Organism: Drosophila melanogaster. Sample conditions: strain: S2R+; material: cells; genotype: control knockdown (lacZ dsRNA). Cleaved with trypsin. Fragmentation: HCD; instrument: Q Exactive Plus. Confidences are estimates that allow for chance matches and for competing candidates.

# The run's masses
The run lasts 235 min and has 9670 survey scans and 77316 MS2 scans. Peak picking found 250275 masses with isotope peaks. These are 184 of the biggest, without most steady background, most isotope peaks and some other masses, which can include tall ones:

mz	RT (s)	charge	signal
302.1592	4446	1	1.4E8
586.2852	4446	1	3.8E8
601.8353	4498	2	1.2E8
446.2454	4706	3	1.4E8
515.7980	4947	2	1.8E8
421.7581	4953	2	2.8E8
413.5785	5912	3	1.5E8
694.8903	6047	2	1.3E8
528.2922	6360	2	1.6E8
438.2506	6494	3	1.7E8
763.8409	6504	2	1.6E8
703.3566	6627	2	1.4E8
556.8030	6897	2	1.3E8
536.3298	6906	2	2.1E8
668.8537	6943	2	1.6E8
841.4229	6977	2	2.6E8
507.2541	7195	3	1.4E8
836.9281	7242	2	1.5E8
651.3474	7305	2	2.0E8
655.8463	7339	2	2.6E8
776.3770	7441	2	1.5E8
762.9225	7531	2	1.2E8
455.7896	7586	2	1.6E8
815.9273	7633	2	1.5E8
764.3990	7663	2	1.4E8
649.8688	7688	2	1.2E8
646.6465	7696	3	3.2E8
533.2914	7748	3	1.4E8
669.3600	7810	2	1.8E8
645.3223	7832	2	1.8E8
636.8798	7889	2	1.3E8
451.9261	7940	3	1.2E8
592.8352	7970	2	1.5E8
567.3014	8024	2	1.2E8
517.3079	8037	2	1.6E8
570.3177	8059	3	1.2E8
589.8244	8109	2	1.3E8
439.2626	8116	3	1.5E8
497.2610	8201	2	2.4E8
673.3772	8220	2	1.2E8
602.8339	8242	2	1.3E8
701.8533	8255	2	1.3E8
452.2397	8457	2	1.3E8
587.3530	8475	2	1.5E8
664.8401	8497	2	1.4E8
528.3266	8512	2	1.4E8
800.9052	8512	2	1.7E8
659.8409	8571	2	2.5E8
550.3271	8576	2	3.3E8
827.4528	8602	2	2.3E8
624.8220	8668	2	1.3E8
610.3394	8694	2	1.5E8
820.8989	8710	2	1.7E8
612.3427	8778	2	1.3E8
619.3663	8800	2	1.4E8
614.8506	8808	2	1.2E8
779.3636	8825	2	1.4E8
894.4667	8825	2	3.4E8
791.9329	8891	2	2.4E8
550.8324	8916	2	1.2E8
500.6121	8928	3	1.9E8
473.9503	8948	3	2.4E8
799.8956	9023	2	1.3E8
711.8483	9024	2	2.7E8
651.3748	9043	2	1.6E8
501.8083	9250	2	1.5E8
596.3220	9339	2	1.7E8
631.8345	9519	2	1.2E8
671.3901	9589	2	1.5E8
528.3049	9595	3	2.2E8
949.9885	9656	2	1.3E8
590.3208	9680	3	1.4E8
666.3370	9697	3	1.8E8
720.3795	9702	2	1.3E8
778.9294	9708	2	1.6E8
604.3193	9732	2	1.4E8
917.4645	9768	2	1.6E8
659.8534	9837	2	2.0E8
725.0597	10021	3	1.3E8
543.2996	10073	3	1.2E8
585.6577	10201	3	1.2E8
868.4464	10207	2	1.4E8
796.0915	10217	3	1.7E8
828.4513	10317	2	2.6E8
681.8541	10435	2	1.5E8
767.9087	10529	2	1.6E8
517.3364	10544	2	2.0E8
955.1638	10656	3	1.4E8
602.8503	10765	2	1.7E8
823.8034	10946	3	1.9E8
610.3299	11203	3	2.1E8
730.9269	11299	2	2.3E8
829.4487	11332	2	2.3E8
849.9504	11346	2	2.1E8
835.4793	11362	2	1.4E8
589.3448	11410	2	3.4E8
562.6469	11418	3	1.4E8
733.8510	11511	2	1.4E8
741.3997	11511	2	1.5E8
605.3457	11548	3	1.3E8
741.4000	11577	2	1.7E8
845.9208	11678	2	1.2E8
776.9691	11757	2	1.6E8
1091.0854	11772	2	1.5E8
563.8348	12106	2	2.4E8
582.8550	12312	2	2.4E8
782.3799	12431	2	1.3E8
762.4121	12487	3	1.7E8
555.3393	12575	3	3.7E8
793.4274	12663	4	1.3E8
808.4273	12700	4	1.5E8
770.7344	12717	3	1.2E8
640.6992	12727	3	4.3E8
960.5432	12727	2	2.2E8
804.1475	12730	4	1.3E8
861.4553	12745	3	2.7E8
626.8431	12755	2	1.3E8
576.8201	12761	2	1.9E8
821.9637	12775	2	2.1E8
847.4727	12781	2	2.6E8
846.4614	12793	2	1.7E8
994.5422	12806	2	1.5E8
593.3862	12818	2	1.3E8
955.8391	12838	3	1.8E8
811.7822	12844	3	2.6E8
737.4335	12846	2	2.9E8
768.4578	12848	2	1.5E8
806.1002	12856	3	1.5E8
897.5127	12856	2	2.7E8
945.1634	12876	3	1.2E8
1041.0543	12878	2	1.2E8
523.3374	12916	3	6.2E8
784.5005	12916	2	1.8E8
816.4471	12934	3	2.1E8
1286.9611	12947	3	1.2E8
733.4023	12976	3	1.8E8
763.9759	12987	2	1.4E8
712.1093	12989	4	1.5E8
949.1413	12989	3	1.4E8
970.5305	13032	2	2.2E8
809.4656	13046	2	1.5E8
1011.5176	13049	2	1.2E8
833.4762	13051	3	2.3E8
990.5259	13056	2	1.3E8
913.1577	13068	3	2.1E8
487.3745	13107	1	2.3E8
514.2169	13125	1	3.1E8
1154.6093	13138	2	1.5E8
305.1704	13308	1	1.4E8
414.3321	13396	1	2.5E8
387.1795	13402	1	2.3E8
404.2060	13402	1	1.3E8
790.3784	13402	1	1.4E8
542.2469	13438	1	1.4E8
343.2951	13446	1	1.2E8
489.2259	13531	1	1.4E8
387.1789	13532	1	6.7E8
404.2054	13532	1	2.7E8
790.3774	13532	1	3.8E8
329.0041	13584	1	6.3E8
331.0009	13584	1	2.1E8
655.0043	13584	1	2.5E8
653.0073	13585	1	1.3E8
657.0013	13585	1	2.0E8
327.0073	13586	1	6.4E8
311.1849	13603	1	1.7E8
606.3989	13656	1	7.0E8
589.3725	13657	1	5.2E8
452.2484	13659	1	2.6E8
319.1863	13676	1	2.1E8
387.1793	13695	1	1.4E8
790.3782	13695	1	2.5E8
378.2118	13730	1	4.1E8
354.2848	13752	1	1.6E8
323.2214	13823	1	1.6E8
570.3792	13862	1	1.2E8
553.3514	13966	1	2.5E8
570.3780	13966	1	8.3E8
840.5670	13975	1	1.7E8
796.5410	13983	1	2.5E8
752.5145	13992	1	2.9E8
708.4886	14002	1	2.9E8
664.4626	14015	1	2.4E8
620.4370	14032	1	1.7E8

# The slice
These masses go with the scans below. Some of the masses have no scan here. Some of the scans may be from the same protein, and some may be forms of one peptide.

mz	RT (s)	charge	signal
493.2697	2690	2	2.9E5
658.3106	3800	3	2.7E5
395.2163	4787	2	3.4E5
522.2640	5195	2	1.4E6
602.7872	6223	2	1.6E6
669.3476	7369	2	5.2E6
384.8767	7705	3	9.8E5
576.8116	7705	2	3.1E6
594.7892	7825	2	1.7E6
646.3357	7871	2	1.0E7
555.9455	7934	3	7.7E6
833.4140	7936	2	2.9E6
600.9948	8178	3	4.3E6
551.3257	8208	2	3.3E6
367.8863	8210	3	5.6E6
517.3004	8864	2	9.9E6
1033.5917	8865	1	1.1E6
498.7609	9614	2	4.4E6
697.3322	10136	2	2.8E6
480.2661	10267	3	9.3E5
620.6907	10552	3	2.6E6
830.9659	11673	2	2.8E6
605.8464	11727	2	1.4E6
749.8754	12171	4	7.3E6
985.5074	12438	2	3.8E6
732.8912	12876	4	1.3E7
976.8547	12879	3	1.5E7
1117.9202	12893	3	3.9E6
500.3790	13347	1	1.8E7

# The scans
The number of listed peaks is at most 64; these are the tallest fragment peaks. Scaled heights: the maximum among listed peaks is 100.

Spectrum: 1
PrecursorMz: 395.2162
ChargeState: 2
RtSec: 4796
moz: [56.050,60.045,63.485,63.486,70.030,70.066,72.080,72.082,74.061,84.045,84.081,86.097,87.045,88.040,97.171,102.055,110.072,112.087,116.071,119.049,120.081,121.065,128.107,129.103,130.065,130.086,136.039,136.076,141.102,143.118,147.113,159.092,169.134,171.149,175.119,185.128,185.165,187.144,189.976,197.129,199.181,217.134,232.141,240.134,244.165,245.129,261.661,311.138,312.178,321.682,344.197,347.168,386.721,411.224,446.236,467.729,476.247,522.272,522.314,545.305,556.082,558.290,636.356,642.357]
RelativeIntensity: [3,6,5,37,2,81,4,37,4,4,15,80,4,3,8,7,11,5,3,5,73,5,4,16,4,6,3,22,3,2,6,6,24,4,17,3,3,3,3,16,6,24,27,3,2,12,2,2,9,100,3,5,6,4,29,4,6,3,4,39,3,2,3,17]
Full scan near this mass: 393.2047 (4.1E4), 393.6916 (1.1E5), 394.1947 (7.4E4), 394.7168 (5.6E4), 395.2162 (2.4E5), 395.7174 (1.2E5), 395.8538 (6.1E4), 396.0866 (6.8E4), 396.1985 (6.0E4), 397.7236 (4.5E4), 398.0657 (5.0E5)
Fragment assignments:
- y1, 175.119
- y2, 232.141
- y3, 347.168
- y4, 446.236
- y5, 545.305
- y6, 642.357
- y6++, 321.682
- b2, 245.129
- b3, 344.197
- b5, 558.290
- a2, 217.134
- internal-PV-CO, 169.134
- internal-PV, 197.129
- internal-PVVD, 411.224
- imm P, 70.066
- imm V, 72.082
- imm D, 88.040
- imm R-NH3, 112.087
- imm F, 120.081
Leading candidate: FPVVDGR (firm, 99%)

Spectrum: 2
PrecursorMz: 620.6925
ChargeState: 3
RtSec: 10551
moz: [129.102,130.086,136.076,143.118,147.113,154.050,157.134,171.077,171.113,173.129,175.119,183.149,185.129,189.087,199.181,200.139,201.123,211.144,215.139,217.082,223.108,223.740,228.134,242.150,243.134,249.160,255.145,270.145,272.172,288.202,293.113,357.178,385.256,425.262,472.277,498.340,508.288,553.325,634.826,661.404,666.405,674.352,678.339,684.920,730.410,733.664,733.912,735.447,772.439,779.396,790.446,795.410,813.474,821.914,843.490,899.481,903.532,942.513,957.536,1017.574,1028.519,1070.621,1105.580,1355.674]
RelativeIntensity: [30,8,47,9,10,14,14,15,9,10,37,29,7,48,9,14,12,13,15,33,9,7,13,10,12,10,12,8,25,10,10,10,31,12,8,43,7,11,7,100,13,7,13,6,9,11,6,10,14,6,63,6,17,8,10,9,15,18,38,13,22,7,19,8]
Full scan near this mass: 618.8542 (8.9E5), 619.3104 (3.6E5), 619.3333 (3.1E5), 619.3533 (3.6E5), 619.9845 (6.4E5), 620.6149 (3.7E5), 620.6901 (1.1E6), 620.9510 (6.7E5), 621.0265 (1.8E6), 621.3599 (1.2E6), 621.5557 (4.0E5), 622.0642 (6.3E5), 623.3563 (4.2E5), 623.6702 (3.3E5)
Fragment assignments:
- y1, 175.119
- y2, 272.172
- y3, 385.256
- y4, 498.340
- y5, 661.404
- y6, 790.446
- y7, 903.532
- y8, 1017.574
- b2, 200.139
- b7, 730.410
- b8, 843.490
- b9, 957.536
- b10, 1070.621
- y2-NH3, 255.145
- y6-H2O, 772.439
- internal-LP-CO, 183.149
- internal-LP, 211.144
- internal-LT, 215.139
- internal-LN, 228.134
- internal-IE, 243.134
- internal-EY, 293.113
- internal-NIE, 357.178
- imm Y, 136.076
Leading candidate: AKLTNTTLNIEYILPR (firm, 99%)
Another precursor seems to contribute: SESSLSYYEFLQHIR/3 at m/z 620.30, with b2 217.082, y2 288.202, y3 425.262, y4 553.325, y5 666.405, y6 813.474, y7 942.513, y8 1105.580, y10 1355.674

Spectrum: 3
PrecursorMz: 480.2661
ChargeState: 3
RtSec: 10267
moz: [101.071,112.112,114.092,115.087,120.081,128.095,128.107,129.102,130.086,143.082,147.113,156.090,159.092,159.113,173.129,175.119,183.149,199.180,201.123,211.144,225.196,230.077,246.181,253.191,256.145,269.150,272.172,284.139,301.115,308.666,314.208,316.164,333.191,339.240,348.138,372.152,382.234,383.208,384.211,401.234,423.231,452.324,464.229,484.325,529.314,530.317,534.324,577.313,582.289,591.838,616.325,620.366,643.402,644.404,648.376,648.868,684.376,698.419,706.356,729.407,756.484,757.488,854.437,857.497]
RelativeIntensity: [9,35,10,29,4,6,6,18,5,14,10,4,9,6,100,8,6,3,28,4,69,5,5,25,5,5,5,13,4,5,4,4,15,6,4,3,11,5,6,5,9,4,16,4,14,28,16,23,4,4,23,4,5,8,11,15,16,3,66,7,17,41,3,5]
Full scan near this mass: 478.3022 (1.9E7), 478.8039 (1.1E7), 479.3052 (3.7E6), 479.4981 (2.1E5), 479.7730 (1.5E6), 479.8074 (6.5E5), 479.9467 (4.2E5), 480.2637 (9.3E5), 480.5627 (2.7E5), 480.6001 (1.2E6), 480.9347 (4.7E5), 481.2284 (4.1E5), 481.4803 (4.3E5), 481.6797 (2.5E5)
Fragment assignments:
- y1, 147.113
- y2, 333.191
- y4, 616.325
- y4++, 308.666
- y5, 729.407
- y6, 857.497
- y8++, 534.324
- y9++, 591.838
- y11++, 684.376
- b2, 143.082
- b4, 372.152
- b6, 582.289
- y1-H2O, 129.102
- y1-NH3, 130.086
- y2-NH3, 316.164
- a2, 115.087
- internal-AND, 301.115
- internal-PLK, 339.240
- internal-PLKI, 452.324
- imm W, 159.092
Leading candidate: AANDPLKIPWWK (firm, 99%)

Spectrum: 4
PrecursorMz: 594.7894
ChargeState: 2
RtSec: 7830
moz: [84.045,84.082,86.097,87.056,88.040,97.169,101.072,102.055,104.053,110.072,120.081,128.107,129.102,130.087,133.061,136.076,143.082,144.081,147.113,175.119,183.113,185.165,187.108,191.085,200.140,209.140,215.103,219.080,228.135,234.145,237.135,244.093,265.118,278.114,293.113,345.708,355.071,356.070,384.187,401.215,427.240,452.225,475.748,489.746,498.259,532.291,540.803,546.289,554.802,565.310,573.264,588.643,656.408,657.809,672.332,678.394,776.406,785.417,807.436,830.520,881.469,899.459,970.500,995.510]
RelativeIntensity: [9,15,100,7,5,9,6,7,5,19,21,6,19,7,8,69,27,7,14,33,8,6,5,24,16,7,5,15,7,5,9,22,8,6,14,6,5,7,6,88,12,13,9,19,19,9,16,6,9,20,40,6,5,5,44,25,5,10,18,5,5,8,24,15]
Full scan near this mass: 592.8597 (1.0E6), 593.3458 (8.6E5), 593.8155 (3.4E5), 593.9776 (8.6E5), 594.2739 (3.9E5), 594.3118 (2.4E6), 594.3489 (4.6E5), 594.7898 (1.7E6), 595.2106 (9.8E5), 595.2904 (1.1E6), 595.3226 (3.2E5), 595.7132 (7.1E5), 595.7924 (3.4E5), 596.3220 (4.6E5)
Fragment assignments:
- y1, 175.119
- y3, 452.225
- y4, 565.310
- y5, 678.394
- y6, 807.436
- y7, 970.500
- b2, 219.080
- a2, 191.085
- imm E-H2O, 84.045
- imm L/I, 86.097
- imm N, 87.056
- imm E, 102.055
- imm M, 104.053
- imm Y, 136.076
Leading candidate: SMYELIYNR (firm, 99%)

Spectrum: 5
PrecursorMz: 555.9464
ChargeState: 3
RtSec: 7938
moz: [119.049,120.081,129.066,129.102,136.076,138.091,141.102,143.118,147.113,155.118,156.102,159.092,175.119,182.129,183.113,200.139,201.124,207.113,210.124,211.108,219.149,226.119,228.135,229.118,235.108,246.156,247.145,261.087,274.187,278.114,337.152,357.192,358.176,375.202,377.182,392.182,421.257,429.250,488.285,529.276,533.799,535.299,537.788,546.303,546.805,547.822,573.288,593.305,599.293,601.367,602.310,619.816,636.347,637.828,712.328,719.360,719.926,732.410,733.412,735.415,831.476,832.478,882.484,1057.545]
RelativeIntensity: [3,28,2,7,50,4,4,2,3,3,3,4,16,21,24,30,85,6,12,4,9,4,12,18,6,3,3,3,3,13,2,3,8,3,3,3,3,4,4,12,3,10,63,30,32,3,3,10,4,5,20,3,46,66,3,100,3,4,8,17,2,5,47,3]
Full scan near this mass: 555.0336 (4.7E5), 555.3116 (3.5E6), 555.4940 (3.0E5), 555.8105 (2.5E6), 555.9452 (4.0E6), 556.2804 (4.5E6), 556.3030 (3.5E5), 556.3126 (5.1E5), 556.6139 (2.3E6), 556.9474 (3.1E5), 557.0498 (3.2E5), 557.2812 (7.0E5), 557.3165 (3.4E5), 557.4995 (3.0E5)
Fragment assignments:
- y1, 175.119
- y8++, 537.788
- y9++, 602.310
- y10++, 637.828
- y11++, 719.360
- b2, 229.118
- b3, 392.182
- y8-NH3, 1057.545
- y8-NH3++, 529.276
- y9-H2O++, 593.305
- b2-H2O, 211.108
- a2, 201.124
- internal-YA-CO, 207.113
- internal-PQ, 226.119
- internal-YA, 235.108
- imm F, 120.081
- imm Y, 136.076
Leading candidate: DLYAEPQLEEFRR (good, 90%)

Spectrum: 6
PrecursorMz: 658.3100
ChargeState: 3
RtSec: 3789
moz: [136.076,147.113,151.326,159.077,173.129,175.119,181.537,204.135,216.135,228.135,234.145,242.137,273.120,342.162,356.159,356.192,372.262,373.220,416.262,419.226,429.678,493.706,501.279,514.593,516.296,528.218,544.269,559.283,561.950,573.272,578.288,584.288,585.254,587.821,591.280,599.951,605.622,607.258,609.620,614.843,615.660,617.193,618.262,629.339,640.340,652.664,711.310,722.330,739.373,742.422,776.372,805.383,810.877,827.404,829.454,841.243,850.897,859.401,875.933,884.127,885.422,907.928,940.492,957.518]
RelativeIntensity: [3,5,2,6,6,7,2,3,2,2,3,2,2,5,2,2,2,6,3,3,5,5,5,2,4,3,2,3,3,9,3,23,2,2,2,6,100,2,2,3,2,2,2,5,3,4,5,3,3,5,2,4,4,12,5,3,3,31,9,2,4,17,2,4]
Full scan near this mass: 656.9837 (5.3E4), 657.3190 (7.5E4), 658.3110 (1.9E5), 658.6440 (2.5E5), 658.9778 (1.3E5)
Fragment assignments:
- y1, 175.119
- y3, 373.220
- y4, 501.279
- y5, 629.339
- y6, 742.422
- y7, 829.454
- y13++, 810.877
- y14++, 859.401
- y14+++, 573.272
- y15++, 907.928
- y15+++, 605.622
- b2, 159.077
- y3-NH3, 356.192
- y4-H2O++, 242.137
- y14-CH4SO++, 827.404
- y14-NH3++, 850.897
- y15-CH4SO++, 875.933
- b11-H2O++, 607.258
- a3, 228.135
- imm Y, 136.076
Leading candidate: SAPPSEYQM[Oxidation]HSLQQPTR (firm, 99%)

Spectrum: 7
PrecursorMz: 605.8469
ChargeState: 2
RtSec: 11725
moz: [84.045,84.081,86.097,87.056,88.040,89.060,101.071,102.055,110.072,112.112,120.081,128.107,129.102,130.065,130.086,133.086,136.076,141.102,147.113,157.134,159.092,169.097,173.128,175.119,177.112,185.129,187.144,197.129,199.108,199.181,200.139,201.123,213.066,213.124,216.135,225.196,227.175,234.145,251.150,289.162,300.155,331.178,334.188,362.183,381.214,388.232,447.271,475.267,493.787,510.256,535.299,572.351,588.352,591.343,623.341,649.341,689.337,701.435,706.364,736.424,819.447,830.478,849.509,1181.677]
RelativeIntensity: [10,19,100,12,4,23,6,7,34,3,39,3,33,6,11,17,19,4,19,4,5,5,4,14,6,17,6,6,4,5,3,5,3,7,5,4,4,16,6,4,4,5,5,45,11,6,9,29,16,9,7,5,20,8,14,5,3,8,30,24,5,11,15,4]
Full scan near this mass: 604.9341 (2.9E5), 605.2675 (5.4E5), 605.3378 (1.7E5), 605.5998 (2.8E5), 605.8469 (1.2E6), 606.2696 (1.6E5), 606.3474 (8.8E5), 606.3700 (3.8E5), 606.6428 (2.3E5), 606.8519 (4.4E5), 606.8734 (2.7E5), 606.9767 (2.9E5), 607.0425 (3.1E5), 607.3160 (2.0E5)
Fragment assignments:
- y1, 147.113
- y2, 234.145
- y3, 381.214
- y4, 510.256
- y5, 623.341
- y6, 736.424
- y7, 849.509
- y8++, 493.787
- b3, 362.183
- b4, 475.267
- b5, 588.352
- b6, 701.435
- b7, 830.478
- y1-H2O, 129.102
- y1-NH3, 130.086
- y2-H2O, 216.135
- a1, 84.045
- a2, 197.129
- a3, 334.188
- a4, 447.271
- internal-LL-CO, 199.181
- internal-LL, 227.175
- internal-IH, 251.150
- imm K-NH3, 84.081
- imm L/I, 86.097
- imm Q, 101.071
- imm E, 102.055
- imm H, 110.072
- imm F, 120.081
Leading candidate: [Gln->pyro-Glu]-QIHLLIEFSK (firm, 99%)

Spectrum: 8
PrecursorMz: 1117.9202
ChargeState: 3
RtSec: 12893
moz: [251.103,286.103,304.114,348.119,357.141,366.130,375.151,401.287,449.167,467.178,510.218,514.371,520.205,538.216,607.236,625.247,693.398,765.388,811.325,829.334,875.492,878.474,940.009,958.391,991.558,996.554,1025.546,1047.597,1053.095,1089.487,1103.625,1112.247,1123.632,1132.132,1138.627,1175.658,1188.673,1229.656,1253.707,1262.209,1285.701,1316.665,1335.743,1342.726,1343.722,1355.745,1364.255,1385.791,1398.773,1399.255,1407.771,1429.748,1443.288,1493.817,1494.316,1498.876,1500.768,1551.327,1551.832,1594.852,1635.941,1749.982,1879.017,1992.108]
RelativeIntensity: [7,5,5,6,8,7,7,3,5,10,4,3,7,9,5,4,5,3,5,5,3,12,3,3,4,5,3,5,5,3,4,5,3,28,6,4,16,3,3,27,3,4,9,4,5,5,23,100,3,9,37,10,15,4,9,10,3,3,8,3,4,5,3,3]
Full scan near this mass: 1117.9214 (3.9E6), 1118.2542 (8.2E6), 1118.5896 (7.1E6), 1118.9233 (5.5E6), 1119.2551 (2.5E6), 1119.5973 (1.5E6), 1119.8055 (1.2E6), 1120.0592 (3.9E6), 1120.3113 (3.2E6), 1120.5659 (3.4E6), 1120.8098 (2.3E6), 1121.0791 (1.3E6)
Fragment assignments:
- y3, 401.287
- y4, 514.371
- y8, 1047.597
- y9, 1175.658
- y11, 1385.791
- y11++, 693.398
- y12, 1498.876
- y13, 1635.941
- y14, 1749.982
- y14++, 875.492
- y15, 1879.017
- y15++, 940.009
- y16, 1992.108
- y16++, 996.554
- y17++, 1053.095
- y18++, 1103.625
- y19++, 1132.132
- y20++, 1188.673
- y21++, 1262.209
- y22++, 1335.743
- y23++, 1364.255
- y24++, 1407.771
- y25++, 1443.288
- y26++, 1493.817
- y27++, 1551.327
- y28++, 1594.852
- b2, 251.103
- b3, 366.130
- b4, 467.178
- b5, 538.216
- b6, 625.247
- b8, 829.334
- b10, 1089.487
- y23-NH3++, 1355.745
- y24-H2O++, 1398.773
- y24-NH3++, 1399.255
- b3-H2O, 348.119
- b4-H2O, 449.167
- b5-H2O, 520.205
- b6-H2O, 607.236
- b8-H2O, 811.325
- b9-H2O, 958.391
- a5, 510.218
- p-NH3+++, 1112.247
- internal-SDT-H2O, 286.103
- internal-SDT, 304.114
- internal-SDTA, 375.151
- y26++ iso1, 1494.316
- y27++ iso1, 1551.832
Leading candidate: YSDTASGFFLGTLLENHIPLQNQQYLLLR (firm, 99%)

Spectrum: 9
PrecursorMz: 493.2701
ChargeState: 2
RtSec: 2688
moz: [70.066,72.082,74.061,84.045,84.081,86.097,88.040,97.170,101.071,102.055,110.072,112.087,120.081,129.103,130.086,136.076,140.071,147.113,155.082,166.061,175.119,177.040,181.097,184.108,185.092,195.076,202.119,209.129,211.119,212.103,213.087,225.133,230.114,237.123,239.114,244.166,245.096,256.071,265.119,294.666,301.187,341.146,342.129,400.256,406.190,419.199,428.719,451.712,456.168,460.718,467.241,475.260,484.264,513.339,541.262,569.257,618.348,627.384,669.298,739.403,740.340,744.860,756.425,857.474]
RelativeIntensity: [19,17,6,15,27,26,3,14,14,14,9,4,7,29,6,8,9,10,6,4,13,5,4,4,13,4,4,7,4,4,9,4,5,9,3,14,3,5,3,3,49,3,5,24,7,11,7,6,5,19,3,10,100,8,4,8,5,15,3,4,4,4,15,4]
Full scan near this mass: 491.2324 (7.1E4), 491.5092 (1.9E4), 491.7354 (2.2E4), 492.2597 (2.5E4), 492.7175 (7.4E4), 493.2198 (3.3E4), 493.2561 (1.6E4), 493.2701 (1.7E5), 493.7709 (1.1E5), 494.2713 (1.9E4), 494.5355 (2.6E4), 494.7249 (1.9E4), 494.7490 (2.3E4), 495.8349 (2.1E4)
Fragment assignments:
- y1, 147.113
- y2, 244.166
- y3, 301.187
- y4, 400.256
- y5, 513.339
- y6, 627.384
- y7, 756.425
- y8, 857.474
- b2, 230.114
- y1-H2O, 129.103
- y1-NH3, 130.086
- y7-NH3, 739.403
- b2-H2O, 212.103
- b2-NH3, 213.087
- b3-H2O, 341.146
- b3-NH3, 342.129
- b4-NH3, 456.168
- b5-NH3, 569.257
- a1, 101.071
- a2, 202.119
- p-H2O++, 484.264
- internal-GP, 155.082
- imm P, 70.066
- imm V, 72.082
- imm T, 74.061
- imm E-H2O, 84.045
- imm K-NH3, 84.081
- imm L/I, 86.097
- imm E, 102.055
Leading candidate: QTENIVGPK (firm, 99%)

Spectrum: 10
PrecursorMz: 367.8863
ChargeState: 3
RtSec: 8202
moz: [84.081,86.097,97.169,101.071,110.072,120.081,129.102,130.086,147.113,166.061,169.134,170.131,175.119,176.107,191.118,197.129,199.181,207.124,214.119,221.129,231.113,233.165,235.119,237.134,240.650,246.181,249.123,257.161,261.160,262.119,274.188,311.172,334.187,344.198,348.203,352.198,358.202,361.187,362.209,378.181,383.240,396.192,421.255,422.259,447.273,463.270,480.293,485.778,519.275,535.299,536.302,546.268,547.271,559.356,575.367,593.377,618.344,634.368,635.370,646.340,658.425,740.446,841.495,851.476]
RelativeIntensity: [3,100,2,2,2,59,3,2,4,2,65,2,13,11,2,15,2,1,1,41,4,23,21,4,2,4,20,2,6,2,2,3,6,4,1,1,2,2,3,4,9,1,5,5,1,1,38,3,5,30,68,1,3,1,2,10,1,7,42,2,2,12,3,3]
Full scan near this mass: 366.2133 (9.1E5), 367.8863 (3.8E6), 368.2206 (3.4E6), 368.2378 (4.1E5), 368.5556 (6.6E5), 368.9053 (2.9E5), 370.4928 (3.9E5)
Fragment assignments:
- y1, 147.113
- y2, 246.181
- y3, 383.240
- y4, 480.293
- y4++, 240.650
- y5, 593.377
- y6, 740.446
- y7, 841.495
- y7++, 421.255
- b2, 261.160
- b3, 362.209
- y1-H2O, 129.102
- y1-NH3, 130.086
- y4-NH3, 463.270
- y8-H2O++, 485.778
- b3-H2O, 344.198
- a2, 233.165
- internal-PH-CO, 207.124
- internal-FT-CO, 221.129
- internal-FT-H2O, 231.113
- internal-PH, 235.119
- internal-HV, 237.134
- internal-FT, 249.123
- internal-PHV, 334.187
- internal-IPH, 348.203
- internal-FTF-H2O, 378.181
- internal-FTF, 396.192
- internal-IPHV, 447.273
- imm K-NH3, 84.081
- imm L/I, 86.097
- imm H, 110.072
- imm F, 120.081
Leading candidate: IFTFIPHVK (firm, 99%)

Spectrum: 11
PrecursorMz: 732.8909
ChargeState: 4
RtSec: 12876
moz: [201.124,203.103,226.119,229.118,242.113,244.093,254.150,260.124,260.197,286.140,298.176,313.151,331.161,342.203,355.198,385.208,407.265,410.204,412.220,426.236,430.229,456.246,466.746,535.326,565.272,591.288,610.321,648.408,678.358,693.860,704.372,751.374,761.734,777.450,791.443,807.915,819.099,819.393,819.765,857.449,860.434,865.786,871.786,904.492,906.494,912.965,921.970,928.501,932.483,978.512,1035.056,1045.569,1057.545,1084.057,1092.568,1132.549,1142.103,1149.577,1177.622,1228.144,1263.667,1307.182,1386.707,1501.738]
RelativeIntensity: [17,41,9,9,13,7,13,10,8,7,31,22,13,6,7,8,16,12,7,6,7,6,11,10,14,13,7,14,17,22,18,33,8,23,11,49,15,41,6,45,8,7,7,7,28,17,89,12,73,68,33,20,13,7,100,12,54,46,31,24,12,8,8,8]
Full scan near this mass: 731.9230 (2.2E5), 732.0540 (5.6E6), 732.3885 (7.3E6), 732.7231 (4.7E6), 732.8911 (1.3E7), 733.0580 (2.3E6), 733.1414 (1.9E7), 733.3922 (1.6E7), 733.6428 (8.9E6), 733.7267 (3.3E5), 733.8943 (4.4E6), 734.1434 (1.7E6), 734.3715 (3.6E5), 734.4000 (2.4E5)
Fragment assignments:
- y4, 565.272
- y5, 678.358
- y6, 791.443
- y7, 928.501
- y8, 1057.545
- y11, 1386.707
- y11++, 693.860
- y12, 1501.738
- y12++, 751.374
- y13++, 807.915
- y14++, 857.449
- y15++, 921.970
- y16++, 978.512
- y17++, 1035.056
- y18++, 1092.568
- y19++, 1142.103
- y19+++, 761.734
- y20++, 1177.622
- y21++, 1228.144
- y21+++, 819.099
- y22++, 1263.667
- y23++, 1307.182
- y23+++, 871.786
- b2, 203.103
- b9, 860.434
- y15-H2O++, 912.965
- y18-NH3++, 1084.057
- b3-H2O, 298.176
- b4-H2O, 385.208
- b5-H2O, 456.246
- internal-LS, 201.124
- internal-DL, 229.118
- internal-SAT-H2O, 242.113
- internal-SAT, 260.124
- internal-AVD, 286.140
- internal-SATA, 331.161
- internal-DLI, 342.203
Leading candidate: TTLSATAVDLIEVLDNSKEHLLQFDR (firm, 99%)
Another precursor seems to contribute: DPQHIIDIINEEELQFLK/3 at m/z 732.06, with y2 260.197, y3 407.265, y4 535.326, b5 591.288, y5 648.408, b6 704.372, y6 777.450, y7 906.494, b8 932.483, b9 1045.569, y9 1149.577

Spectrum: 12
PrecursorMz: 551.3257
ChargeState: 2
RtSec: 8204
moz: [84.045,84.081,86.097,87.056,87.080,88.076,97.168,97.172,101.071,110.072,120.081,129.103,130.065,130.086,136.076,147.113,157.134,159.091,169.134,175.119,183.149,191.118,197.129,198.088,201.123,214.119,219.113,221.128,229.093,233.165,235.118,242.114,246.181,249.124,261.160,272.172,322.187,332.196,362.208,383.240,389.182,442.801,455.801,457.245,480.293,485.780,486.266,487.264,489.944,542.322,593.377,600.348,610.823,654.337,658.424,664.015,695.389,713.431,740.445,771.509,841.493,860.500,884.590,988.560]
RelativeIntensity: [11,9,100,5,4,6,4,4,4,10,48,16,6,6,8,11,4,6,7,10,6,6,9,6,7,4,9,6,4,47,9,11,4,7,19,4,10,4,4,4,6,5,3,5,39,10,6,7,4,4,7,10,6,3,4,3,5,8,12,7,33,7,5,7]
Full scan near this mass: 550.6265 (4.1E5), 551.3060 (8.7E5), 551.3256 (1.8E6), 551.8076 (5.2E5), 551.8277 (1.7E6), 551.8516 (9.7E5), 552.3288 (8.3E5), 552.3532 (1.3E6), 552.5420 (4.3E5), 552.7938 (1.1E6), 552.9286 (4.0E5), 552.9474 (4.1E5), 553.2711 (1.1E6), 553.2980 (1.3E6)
The same neutral mass as scan 10, in a different charge state and at about the same time. Recurring here: scan 10's b3, y1, y2, y3, y4, y5, y6 and y7.
Fragment assignments:
- y1, 147.113
- y2, 246.181
- y3, 383.240
- y4, 480.293
- y5, 593.377
- y6, 740.445
- y7, 841.493
- y8, 988.560
- b2, 261.160
- b3, 362.208
- y1-H2O, 129.103
- y1-NH3, 130.086
- y8-H2O++, 485.780
- y8-NH3++, 486.266
- a2, 233.165
- p-H2O++, 542.322
- internal-FT-CO, 221.128
- internal-PH, 235.118
- internal-FT, 249.124
- imm K-NH3, 84.081
- imm L/I, 86.097
- imm H, 110.072
- imm F, 120.081
Leading candidate: IFTFIPHVK (firm, 99%)
Another precursor seems to contribute: FALLVNLGKK/2 at m/z 551.85, with b2 219.113, b3 332.196, y6 658.424, y7 771.509, y8 884.590

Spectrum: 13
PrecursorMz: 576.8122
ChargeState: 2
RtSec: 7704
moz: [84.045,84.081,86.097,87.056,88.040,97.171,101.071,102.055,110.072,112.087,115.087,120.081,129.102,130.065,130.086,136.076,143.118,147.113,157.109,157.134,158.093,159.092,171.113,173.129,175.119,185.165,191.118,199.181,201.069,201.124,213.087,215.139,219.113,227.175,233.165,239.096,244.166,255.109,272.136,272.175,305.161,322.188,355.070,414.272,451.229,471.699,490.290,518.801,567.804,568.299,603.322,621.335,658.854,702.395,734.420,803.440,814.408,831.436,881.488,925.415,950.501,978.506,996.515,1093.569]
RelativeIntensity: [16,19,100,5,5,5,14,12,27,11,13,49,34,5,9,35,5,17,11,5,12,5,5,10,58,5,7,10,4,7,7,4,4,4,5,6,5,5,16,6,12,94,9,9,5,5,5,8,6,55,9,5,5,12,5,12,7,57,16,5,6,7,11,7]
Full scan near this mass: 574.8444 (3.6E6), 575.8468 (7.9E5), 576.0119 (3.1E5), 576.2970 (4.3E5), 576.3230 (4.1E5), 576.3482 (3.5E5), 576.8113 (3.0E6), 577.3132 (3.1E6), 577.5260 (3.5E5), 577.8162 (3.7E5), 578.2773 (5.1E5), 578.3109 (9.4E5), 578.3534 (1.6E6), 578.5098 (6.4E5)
Fragment assignments:
- y1, 175.119
- y2, 322.188
- y3, 451.229
- y5, 621.335
- y6, 734.420
- y7, 881.488
- y8, 996.515
- b2, 272.136
- b5, 603.322
- b6, 702.395
- b7, 831.436
- b8, 978.506
- y1-H2O, 157.109
- y1-NH3, 158.093
- y2-NH3, 305.161
- b2-NH3, 255.109
- b7-NH3, 814.408
- a7, 803.440
- p-H2O++, 567.804
- p-NH3++, 568.299
- internal-AV-CO, 143.118
- internal-AV, 171.113
- imm E-H2O, 84.045
- imm L/I, 86.097
- imm D, 88.040
- imm E, 102.055
- imm R-NH3, 112.087
- imm F, 120.081
Leading candidate: RDFLAVEFR (firm, 99%)

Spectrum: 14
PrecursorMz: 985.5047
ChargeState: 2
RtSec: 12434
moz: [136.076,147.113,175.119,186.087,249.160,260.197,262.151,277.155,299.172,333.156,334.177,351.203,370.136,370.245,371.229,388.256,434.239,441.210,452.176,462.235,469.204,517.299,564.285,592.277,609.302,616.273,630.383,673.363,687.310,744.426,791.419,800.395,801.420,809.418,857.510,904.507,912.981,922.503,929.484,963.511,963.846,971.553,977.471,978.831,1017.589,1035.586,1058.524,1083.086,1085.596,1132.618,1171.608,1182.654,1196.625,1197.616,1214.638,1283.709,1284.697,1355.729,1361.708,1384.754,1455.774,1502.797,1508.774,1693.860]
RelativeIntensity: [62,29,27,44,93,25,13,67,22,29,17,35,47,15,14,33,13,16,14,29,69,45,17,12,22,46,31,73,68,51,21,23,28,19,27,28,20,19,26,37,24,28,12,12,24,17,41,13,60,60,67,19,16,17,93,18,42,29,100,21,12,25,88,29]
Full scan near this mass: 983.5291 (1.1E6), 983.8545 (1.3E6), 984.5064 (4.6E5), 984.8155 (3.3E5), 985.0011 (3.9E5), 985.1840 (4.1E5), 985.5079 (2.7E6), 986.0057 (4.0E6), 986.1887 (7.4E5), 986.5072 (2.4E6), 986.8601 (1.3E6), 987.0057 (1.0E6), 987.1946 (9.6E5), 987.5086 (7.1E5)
Fragment assignments:
- y1, 147.113
- y2, 260.197
- y3, 388.256
- y4, 517.299
- y5, 630.383
- y6, 744.426
- y7, 857.510
- y8, 971.553
- y9, 1085.596
- y10, 1214.638
- y11, 1361.708
- y12, 1508.774
- y14, 1693.860
- b2, 277.155
- b3, 334.177
- b4, 462.235
- b5, 609.302
- y3-H2O, 370.245
- y3-NH3, 371.229
- y10-H2O, 1196.625
- y10-NH3, 1197.616
- b5-NH3, 592.277
- a2, 249.160
- a4, 434.239
- internal-GQ, 186.087
- internal-LGQ, 299.172
- internal-GQF, 333.156
- imm Y, 136.076
Leading candidate: YLGQFFENNLNLEQLK (firm, 99%)

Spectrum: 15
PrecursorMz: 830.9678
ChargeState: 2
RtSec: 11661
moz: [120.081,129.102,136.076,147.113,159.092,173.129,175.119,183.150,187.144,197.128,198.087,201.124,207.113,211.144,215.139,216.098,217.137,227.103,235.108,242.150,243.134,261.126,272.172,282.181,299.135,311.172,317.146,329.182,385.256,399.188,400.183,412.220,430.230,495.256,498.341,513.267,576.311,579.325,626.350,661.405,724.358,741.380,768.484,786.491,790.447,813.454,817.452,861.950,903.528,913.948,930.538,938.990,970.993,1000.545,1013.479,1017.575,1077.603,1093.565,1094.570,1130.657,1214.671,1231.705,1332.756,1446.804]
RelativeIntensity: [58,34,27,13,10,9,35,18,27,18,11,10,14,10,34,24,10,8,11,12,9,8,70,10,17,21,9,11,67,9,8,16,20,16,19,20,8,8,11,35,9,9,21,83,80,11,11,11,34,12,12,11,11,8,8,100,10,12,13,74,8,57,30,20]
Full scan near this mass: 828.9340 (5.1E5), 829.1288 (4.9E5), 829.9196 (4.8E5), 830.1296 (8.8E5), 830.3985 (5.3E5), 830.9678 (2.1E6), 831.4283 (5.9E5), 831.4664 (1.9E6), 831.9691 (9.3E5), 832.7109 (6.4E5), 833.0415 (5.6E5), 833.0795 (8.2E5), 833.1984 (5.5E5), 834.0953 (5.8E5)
Relative to scan 2, this peptide measures about 199.13 Da lighter. The peaks in common include scan 2's y1, y2, y3, y4, y5, y6, y7 and y8.
Fragment assignments:
- y1, 175.119
- y2, 272.172
- y3, 385.256
- y4, 498.341
- y5, 661.405
- y6, 790.447
- y7, 903.528
- y8, 1017.575
- y9, 1130.657
- y10, 1231.705
- y11, 1332.756
- y12, 1446.804
- b2, 215.139
- b3, 329.182
- b4, 430.230
- y10-NH3, 1214.671
- b2-H2O, 197.128
- b3-H2O, 311.172
- b4-H2O, 412.220
- b5-H2O, 513.267
- b6-H2O, 626.350
- b7-NH3, 741.380
- a2, 187.144
- internal-LP-CO, 183.150
- internal-TN-H2O, 198.087
- internal-LP, 211.144
- internal-TN, 216.098
- internal-IE, 243.134
- internal-TNT-H2O, 299.135
- internal-TNT, 317.146
- imm Y, 136.076
Leading candidate: LTNTTLNIEYILPR (firm, 99%)

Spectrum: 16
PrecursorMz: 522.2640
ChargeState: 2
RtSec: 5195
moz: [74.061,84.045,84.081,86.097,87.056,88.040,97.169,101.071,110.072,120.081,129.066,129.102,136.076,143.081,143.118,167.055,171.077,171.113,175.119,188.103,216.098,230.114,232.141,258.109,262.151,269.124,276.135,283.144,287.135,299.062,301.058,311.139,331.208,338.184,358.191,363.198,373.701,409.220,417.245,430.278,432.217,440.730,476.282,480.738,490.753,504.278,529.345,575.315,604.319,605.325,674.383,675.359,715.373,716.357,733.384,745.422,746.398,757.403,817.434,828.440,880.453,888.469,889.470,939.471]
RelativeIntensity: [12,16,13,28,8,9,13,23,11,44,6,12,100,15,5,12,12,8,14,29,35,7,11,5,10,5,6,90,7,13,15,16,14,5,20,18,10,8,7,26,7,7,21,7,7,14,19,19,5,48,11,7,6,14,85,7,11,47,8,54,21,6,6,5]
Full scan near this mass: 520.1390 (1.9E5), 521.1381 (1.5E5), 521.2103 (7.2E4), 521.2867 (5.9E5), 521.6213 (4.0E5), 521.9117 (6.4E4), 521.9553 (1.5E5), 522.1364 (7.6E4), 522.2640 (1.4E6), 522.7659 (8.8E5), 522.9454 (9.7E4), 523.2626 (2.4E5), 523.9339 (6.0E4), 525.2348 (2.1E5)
Fragment assignments:
- y1, 175.119
- y2, 262.151
- y3, 363.198
- y4, 476.282
- y5, 605.325
- y6, 733.384
- y7, 880.453
- y7++, 440.730
- b2, 311.139
- y6-H2O, 715.373
- y6-NH3, 716.357
- y6-H2O++, 358.191
- y7-NH3++, 432.217
- a2, 283.144
- internal-QE-CO, 230.114
- internal-QE, 258.109
- internal-FQ, 276.135
- imm T, 74.061
- imm E-H2O, 84.045
- imm L/I, 86.097
- imm Q, 101.071
- imm F, 120.081
- imm Y, 136.076
Leading candidate: YFQELTSR (firm, 99%)

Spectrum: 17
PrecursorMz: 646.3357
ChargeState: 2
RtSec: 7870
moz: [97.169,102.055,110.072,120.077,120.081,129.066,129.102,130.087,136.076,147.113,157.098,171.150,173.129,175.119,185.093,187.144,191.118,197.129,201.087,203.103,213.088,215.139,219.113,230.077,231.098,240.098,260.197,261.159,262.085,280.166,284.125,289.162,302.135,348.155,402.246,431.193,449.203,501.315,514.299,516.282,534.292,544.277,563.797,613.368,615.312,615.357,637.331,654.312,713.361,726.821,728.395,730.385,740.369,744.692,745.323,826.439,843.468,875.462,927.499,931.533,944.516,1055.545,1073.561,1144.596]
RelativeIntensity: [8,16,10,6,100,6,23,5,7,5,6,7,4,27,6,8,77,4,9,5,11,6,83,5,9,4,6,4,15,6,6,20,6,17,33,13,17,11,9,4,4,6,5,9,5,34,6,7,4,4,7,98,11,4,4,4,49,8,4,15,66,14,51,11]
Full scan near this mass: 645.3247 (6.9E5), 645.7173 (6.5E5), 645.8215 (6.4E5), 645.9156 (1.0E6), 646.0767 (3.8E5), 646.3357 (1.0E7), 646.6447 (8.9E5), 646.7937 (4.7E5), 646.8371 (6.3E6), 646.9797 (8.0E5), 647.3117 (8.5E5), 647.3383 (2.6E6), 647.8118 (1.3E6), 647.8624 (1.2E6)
Fragment assignments:
- y1, 175.119
- y2, 289.162
- y3, 402.246
- y4, 501.315
- y5, 615.357
- y6, 730.385
- y7, 843.468
- y8, 944.516
- y9, 1073.561
- y10, 1144.596
- b2, 219.113
- b3, 348.155
- b4, 449.203
- y6-NH3, 713.361
- y7-NH3, 826.439
- y9-H2O, 1055.545
- y10-H2O++, 563.797
- b4-H2O, 431.193
- b5-H2O, 544.277
- a2, 191.118
- p-H2O++, 637.331
- internal-TI-CO, 187.144
- internal-TI-H2O, 197.129
- internal-AE, 201.087
- internal-ET-CO, 203.103
- internal-ET-H2O, 213.088
- internal-TI, 215.139
- internal-DN, 230.077
- internal-ET, 231.098
- internal-AET-H2O, 284.125
- internal-AET, 302.135
- imm E, 102.055
- imm F, 120.081
Leading candidate: FAETIDNVLNR (firm, 99%)
Another precursor seems to contribute: VGEEFDVPLER/2 at m/z 645.32, with b2 157.098, y4 514.299, y5 613.368, y6 728.395, y7 875.462

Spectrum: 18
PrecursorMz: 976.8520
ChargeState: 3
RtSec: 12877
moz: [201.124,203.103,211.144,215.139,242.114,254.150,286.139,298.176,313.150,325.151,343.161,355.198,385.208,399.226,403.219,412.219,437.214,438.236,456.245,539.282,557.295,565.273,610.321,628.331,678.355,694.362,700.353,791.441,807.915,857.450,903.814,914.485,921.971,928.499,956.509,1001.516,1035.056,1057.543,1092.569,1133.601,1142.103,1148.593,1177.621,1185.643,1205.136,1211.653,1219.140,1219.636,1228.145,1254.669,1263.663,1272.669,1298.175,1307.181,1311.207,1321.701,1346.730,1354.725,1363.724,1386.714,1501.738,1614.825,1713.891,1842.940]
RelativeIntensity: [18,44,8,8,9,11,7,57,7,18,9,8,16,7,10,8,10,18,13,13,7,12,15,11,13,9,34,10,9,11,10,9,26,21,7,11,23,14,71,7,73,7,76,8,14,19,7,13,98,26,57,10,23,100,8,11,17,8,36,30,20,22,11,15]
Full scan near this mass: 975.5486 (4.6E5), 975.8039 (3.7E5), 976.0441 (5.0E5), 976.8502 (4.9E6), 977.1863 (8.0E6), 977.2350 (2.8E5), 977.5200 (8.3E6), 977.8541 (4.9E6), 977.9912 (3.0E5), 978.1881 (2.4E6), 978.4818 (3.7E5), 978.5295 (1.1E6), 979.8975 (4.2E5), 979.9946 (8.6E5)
Same neutral mass as scan 11, at another charge and at about the same time. Recurring here: that scan's y15++, y17++, y18++, y19++, y20++, y21++, y22++ and y23++.
Fragment assignments:
- y3, 437.214
- y4, 565.273
- y5, 678.355
- y6, 791.441
- y7, 928.499
- y8, 1057.543
- y9, 1185.643
- y10, 1272.669
- y11, 1386.714
- y12, 1501.738
- y13, 1614.825
- y13++, 807.915
- y14, 1713.891
- y14++, 857.450
- y15, 1842.940
- y15++, 921.971
- y17++, 1035.056
- y18++, 1092.569
- y19++, 1142.103
- y20++, 1177.621
- y21++, 1228.145
- y22++, 1263.663
- y23++, 1307.181
- y24++, 1363.724
- b2, 203.103
- b4, 403.219
- y10-H2O, 1254.669
- y21-H2O++, 1219.140
- y21-NH3++, 1219.636
- y23-H2O++, 1298.175
- y24-H2O++, 1354.725
- b3-H2O, 298.176
- b4-H2O, 385.208
- b5-H2O, 456.245
- b6-H2O, 557.295
- b7-H2O, 628.331
- b24-H2O++, 1311.207
- internal-LS, 201.124
- internal-TL, 215.139
- internal-AVD, 286.139
- internal-LDN, 343.161
- internal-AVDL, 399.226
Leading candidate: TTLSATAVDLIEVLDNSKEHLLQFDR (firm, 99%)

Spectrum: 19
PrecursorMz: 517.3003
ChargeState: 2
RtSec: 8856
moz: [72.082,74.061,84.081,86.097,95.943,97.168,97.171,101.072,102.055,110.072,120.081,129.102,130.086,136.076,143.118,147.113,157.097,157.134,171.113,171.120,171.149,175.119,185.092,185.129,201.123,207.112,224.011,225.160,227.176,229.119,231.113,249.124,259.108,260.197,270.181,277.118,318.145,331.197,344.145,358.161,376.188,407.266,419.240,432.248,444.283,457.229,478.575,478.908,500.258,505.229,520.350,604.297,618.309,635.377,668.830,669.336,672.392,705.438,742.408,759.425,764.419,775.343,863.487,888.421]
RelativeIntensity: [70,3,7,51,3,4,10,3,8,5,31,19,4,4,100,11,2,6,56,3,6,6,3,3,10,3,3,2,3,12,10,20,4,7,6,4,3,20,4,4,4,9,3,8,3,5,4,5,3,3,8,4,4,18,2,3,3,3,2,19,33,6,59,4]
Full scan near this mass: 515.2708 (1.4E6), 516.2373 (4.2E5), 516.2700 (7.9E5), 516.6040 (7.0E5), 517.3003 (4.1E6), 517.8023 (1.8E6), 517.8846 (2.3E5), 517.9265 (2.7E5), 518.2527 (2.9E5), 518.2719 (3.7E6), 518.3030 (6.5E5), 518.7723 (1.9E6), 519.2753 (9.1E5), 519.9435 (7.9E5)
Fragment assignments:
- y1, 147.113
- y2, 260.197
- y3, 407.266
- y4, 520.350
- y5, 635.377
- y6, 764.419
- y7, 863.487
- y7++, 432.248
- b2, 171.113
- b3, 270.181
- y1-H2O, 129.102
- y1-NH3, 130.086
- a2, 143.118
- internal-VE-CO, 201.123
- internal-VE, 229.119
- internal-VED, 344.145
- internal-EDI, 358.161
- internal-DIF, 376.188
- internal-VEDI, 457.229
- internal-EDIF, 505.229
- imm V, 72.082
- imm K-NH3, 84.081
- imm L/I, 86.097
- imm E, 102.055
- imm F, 120.081
Leading candidate: AVVEDIFLK (firm, 99%)

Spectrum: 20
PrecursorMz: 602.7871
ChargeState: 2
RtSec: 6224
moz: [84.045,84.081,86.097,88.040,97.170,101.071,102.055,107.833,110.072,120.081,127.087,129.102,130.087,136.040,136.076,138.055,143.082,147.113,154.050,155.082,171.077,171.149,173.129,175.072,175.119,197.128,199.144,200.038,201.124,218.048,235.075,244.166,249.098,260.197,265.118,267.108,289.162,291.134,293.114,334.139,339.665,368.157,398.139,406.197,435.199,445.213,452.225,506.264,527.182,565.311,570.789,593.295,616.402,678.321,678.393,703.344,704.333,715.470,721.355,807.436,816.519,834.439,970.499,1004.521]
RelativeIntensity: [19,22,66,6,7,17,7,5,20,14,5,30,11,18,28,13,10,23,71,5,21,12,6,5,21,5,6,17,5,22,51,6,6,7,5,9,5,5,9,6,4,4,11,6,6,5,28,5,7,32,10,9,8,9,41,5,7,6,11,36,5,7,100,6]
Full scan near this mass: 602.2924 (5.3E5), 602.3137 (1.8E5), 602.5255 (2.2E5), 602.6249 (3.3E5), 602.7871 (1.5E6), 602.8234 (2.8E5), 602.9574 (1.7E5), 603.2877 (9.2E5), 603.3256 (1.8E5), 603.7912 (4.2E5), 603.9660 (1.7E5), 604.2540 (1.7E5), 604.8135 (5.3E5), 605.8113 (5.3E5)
Relative to scan 4, this peptide measures about 16.00 Da heavier. The peaks in common include that scan's y1, y3, y4, y5, y6 and y7. Shifted by that mass: that scan's b2 to 235.075.
Fragment assignments:
- y1, 175.119
- y2, 289.162
- y3, 452.225
- y4, 565.311
- y5, 678.393
- y6, 807.436
- y7, 970.499
- b2, 235.075
- b3, 398.139
- b4, 527.182
- y3-NH3, 435.199
- b2-CH4SO, 171.077
- b3-CH4SO, 334.139
- p-CH4SO++, 570.789
- internal-YE-CO, 265.118
- internal-YE, 293.114
- internal-YEL, 406.197
- imm E-H2O, 84.045
- imm L/I, 86.097
- imm E, 102.055
- imm Y, 136.076
Leading candidate: SM[Oxidation]YELIYNR (firm, 99%)

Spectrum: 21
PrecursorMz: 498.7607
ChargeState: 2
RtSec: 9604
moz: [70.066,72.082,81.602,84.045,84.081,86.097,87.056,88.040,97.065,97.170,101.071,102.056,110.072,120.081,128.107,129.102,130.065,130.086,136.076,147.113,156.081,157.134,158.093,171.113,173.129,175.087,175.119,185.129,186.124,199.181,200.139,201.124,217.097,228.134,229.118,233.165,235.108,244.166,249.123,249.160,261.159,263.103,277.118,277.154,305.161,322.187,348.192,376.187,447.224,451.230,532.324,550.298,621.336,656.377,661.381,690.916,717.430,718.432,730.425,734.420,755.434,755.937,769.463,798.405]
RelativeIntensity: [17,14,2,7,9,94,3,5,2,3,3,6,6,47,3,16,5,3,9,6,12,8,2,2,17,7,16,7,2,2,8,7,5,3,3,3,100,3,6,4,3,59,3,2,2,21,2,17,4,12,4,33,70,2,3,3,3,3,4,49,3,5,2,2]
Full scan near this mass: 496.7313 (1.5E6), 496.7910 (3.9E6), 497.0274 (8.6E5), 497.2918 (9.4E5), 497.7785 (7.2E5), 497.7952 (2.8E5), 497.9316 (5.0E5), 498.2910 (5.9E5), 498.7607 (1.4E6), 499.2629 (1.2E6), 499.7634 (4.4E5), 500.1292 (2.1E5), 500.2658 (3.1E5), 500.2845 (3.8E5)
Compared with scan 13, the neutral mass is about 156.10 Da lighter. Shared peaks include that scan's y1, y2, y3, y5 and y6. Shifted by that mass: scan 13's b5 to 447.224 (b4 here).
Fragment assignments:
- y1, 175.119
- y2, 322.187
- y3, 451.230
- y4, 550.298
- y5, 621.336
- y6, 734.420
- b2, 263.103
- b3, 376.187
- b4, 447.224
- y1-NH3, 158.093
- y2-NH3, 305.161
- a1, 88.040
- a2, 235.108
- a3, 348.192
- internal-LA-CO, 157.134
- internal-AV, 171.113
- internal-LA, 185.129
- internal-VE-CO, 201.124
- internal-VE, 229.118
- internal-FL-CO, 233.165
- internal-EF-CO, 249.123
- internal-FL, 261.159
- internal-EF, 277.118
- imm V, 72.082
- imm E-H2O, 84.045
- imm L/I, 86.097
- imm E, 102.056
- imm F, 120.081
Leading candidate: DFLAVEFR (firm, 99%)

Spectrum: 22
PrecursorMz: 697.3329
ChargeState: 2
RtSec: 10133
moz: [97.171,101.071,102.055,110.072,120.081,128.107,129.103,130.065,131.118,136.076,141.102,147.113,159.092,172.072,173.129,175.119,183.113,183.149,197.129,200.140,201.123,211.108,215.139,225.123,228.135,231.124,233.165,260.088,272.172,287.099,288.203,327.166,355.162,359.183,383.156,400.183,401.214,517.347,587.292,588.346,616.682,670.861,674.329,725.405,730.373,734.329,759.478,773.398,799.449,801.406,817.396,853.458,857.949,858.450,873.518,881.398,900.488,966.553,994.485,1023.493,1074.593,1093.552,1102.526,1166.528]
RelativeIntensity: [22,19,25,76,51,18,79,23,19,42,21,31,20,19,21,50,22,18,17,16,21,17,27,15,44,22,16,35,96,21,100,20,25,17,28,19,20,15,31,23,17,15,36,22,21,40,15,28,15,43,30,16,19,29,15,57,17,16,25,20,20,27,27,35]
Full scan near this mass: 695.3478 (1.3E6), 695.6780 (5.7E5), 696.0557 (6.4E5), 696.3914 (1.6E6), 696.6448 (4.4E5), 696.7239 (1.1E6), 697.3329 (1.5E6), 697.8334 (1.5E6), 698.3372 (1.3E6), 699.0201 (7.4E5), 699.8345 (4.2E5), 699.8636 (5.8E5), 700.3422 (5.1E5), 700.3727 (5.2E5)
Fragment assignments:
- y1, 175.119
- y2, 272.172
- y3, 401.214
- y4, 587.292
- y5, 734.329
- y6, 881.398
- y7, 994.485
- y9, 1166.528
- b2, 228.135
- b4, 400.183
- y6-CH4SO, 817.396
- y9-CH4SO, 1102.526
- b2-NH3, 211.108
- b4-NH3, 383.156
- a2, 200.140
- internal-NGD, 287.099
- imm E, 102.055
- imm F, 120.081
- imm W, 159.092
Leading candidate: LNGDLFM[Oxidation]WEPR (firm, 99%)

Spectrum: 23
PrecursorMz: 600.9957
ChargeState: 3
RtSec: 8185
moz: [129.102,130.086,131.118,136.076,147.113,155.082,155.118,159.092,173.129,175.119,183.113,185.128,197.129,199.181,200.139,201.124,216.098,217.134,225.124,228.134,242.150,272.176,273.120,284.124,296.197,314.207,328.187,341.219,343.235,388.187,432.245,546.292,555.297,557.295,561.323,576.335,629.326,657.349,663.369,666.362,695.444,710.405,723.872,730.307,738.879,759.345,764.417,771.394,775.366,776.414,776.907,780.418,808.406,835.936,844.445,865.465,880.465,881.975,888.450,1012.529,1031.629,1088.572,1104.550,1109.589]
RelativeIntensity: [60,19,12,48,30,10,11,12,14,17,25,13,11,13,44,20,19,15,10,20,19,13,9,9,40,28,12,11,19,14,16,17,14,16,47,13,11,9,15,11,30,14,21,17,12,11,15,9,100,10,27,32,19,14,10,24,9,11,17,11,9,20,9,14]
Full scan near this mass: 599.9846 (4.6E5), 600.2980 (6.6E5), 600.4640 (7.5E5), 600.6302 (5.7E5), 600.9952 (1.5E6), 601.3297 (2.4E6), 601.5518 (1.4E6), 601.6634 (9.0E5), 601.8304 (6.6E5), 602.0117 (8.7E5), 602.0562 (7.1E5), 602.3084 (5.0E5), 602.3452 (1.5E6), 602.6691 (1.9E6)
Fragment assignments:
- y1, 147.113
- y12++, 666.362
- y13++, 723.872
- y14++, 780.418
- y15++, 844.445
- b2, 242.150
- y1-H2O, 129.102
- y1-NH3, 130.086
- y15-NH3++, 835.936
- b2-NH3, 225.124
Leading candidate: IQIDVLQLKDTSDGQK (good, 90%)

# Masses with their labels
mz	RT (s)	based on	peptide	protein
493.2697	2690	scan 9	QTENIVGPK	Atg2
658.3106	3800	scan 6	SAPPSEYQM[Oxidation]HSLQQPTR	Atg2
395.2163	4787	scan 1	FPVVDGR	Atg2
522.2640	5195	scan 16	YFQELTSR	Atg2
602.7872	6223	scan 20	SM[Oxidation]YELIYNR	Atg2
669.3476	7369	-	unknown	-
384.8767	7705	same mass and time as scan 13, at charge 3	RDFLAVEFR	Atg2
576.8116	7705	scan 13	RDFLAVEFR	Atg2
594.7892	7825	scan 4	SMYELIYNR	Atg2
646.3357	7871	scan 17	FAETIDNVLNR	Atg2
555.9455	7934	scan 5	DLYAEPQLEEFRR	Atg2
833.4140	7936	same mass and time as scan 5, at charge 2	DLYAEPQLEEFRR	Atg2
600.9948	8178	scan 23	IQIDVLQLKDTSDGQK	Atg2
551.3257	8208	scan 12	IFTFIPHVK	Atg2
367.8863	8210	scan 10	IFTFIPHVK	Atg2
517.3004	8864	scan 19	AVVEDIFLK	Atg2
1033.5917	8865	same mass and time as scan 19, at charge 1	AVVEDIFLK	Atg2
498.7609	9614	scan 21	DFLAVEFR	Atg2
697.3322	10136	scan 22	LNGDLFM[Oxidation]WEPR	Atg2
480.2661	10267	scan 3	AANDPLKIPWWK	Atg2
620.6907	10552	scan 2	AKLTNTTLNIEYILPR	Atg2
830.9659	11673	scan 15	LTNTTLNIEYILPR	Atg2
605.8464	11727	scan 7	[Gln->pyro-Glu]-QIHLLIEFSK	Atg2
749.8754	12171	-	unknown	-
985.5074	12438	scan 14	YLGQFFENNLNLEQLK	Atg2
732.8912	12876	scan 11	TTLSATAVDLIEVLDNSKEHLLQFDR	Atg2
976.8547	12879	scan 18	TTLSATAVDLIEVLDNSKEHLLQFDR	Atg2
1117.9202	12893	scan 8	YSDTASGFFLGTLLENHIPLQNQQYLLLR	Atg2
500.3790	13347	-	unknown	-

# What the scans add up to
- Scans 1, 2, 3, 4, 5, 6, 7, 8, 9, 10, 11, 12, 13, 14, 15, 16, 17, 18, 19, 20, 21, 22 and 23: 20 peptides of Autophagy-related protein 2 (Atg2, Q2XXT6). These scans cover residues 3-18, 26-34, 137-147, 150-165, 264-272, 290-299, 318-334, 444-472, 485-518, 613-631, 636-644, 689-704, 759-767, 774-793 and 810-822 of its 1873 residues.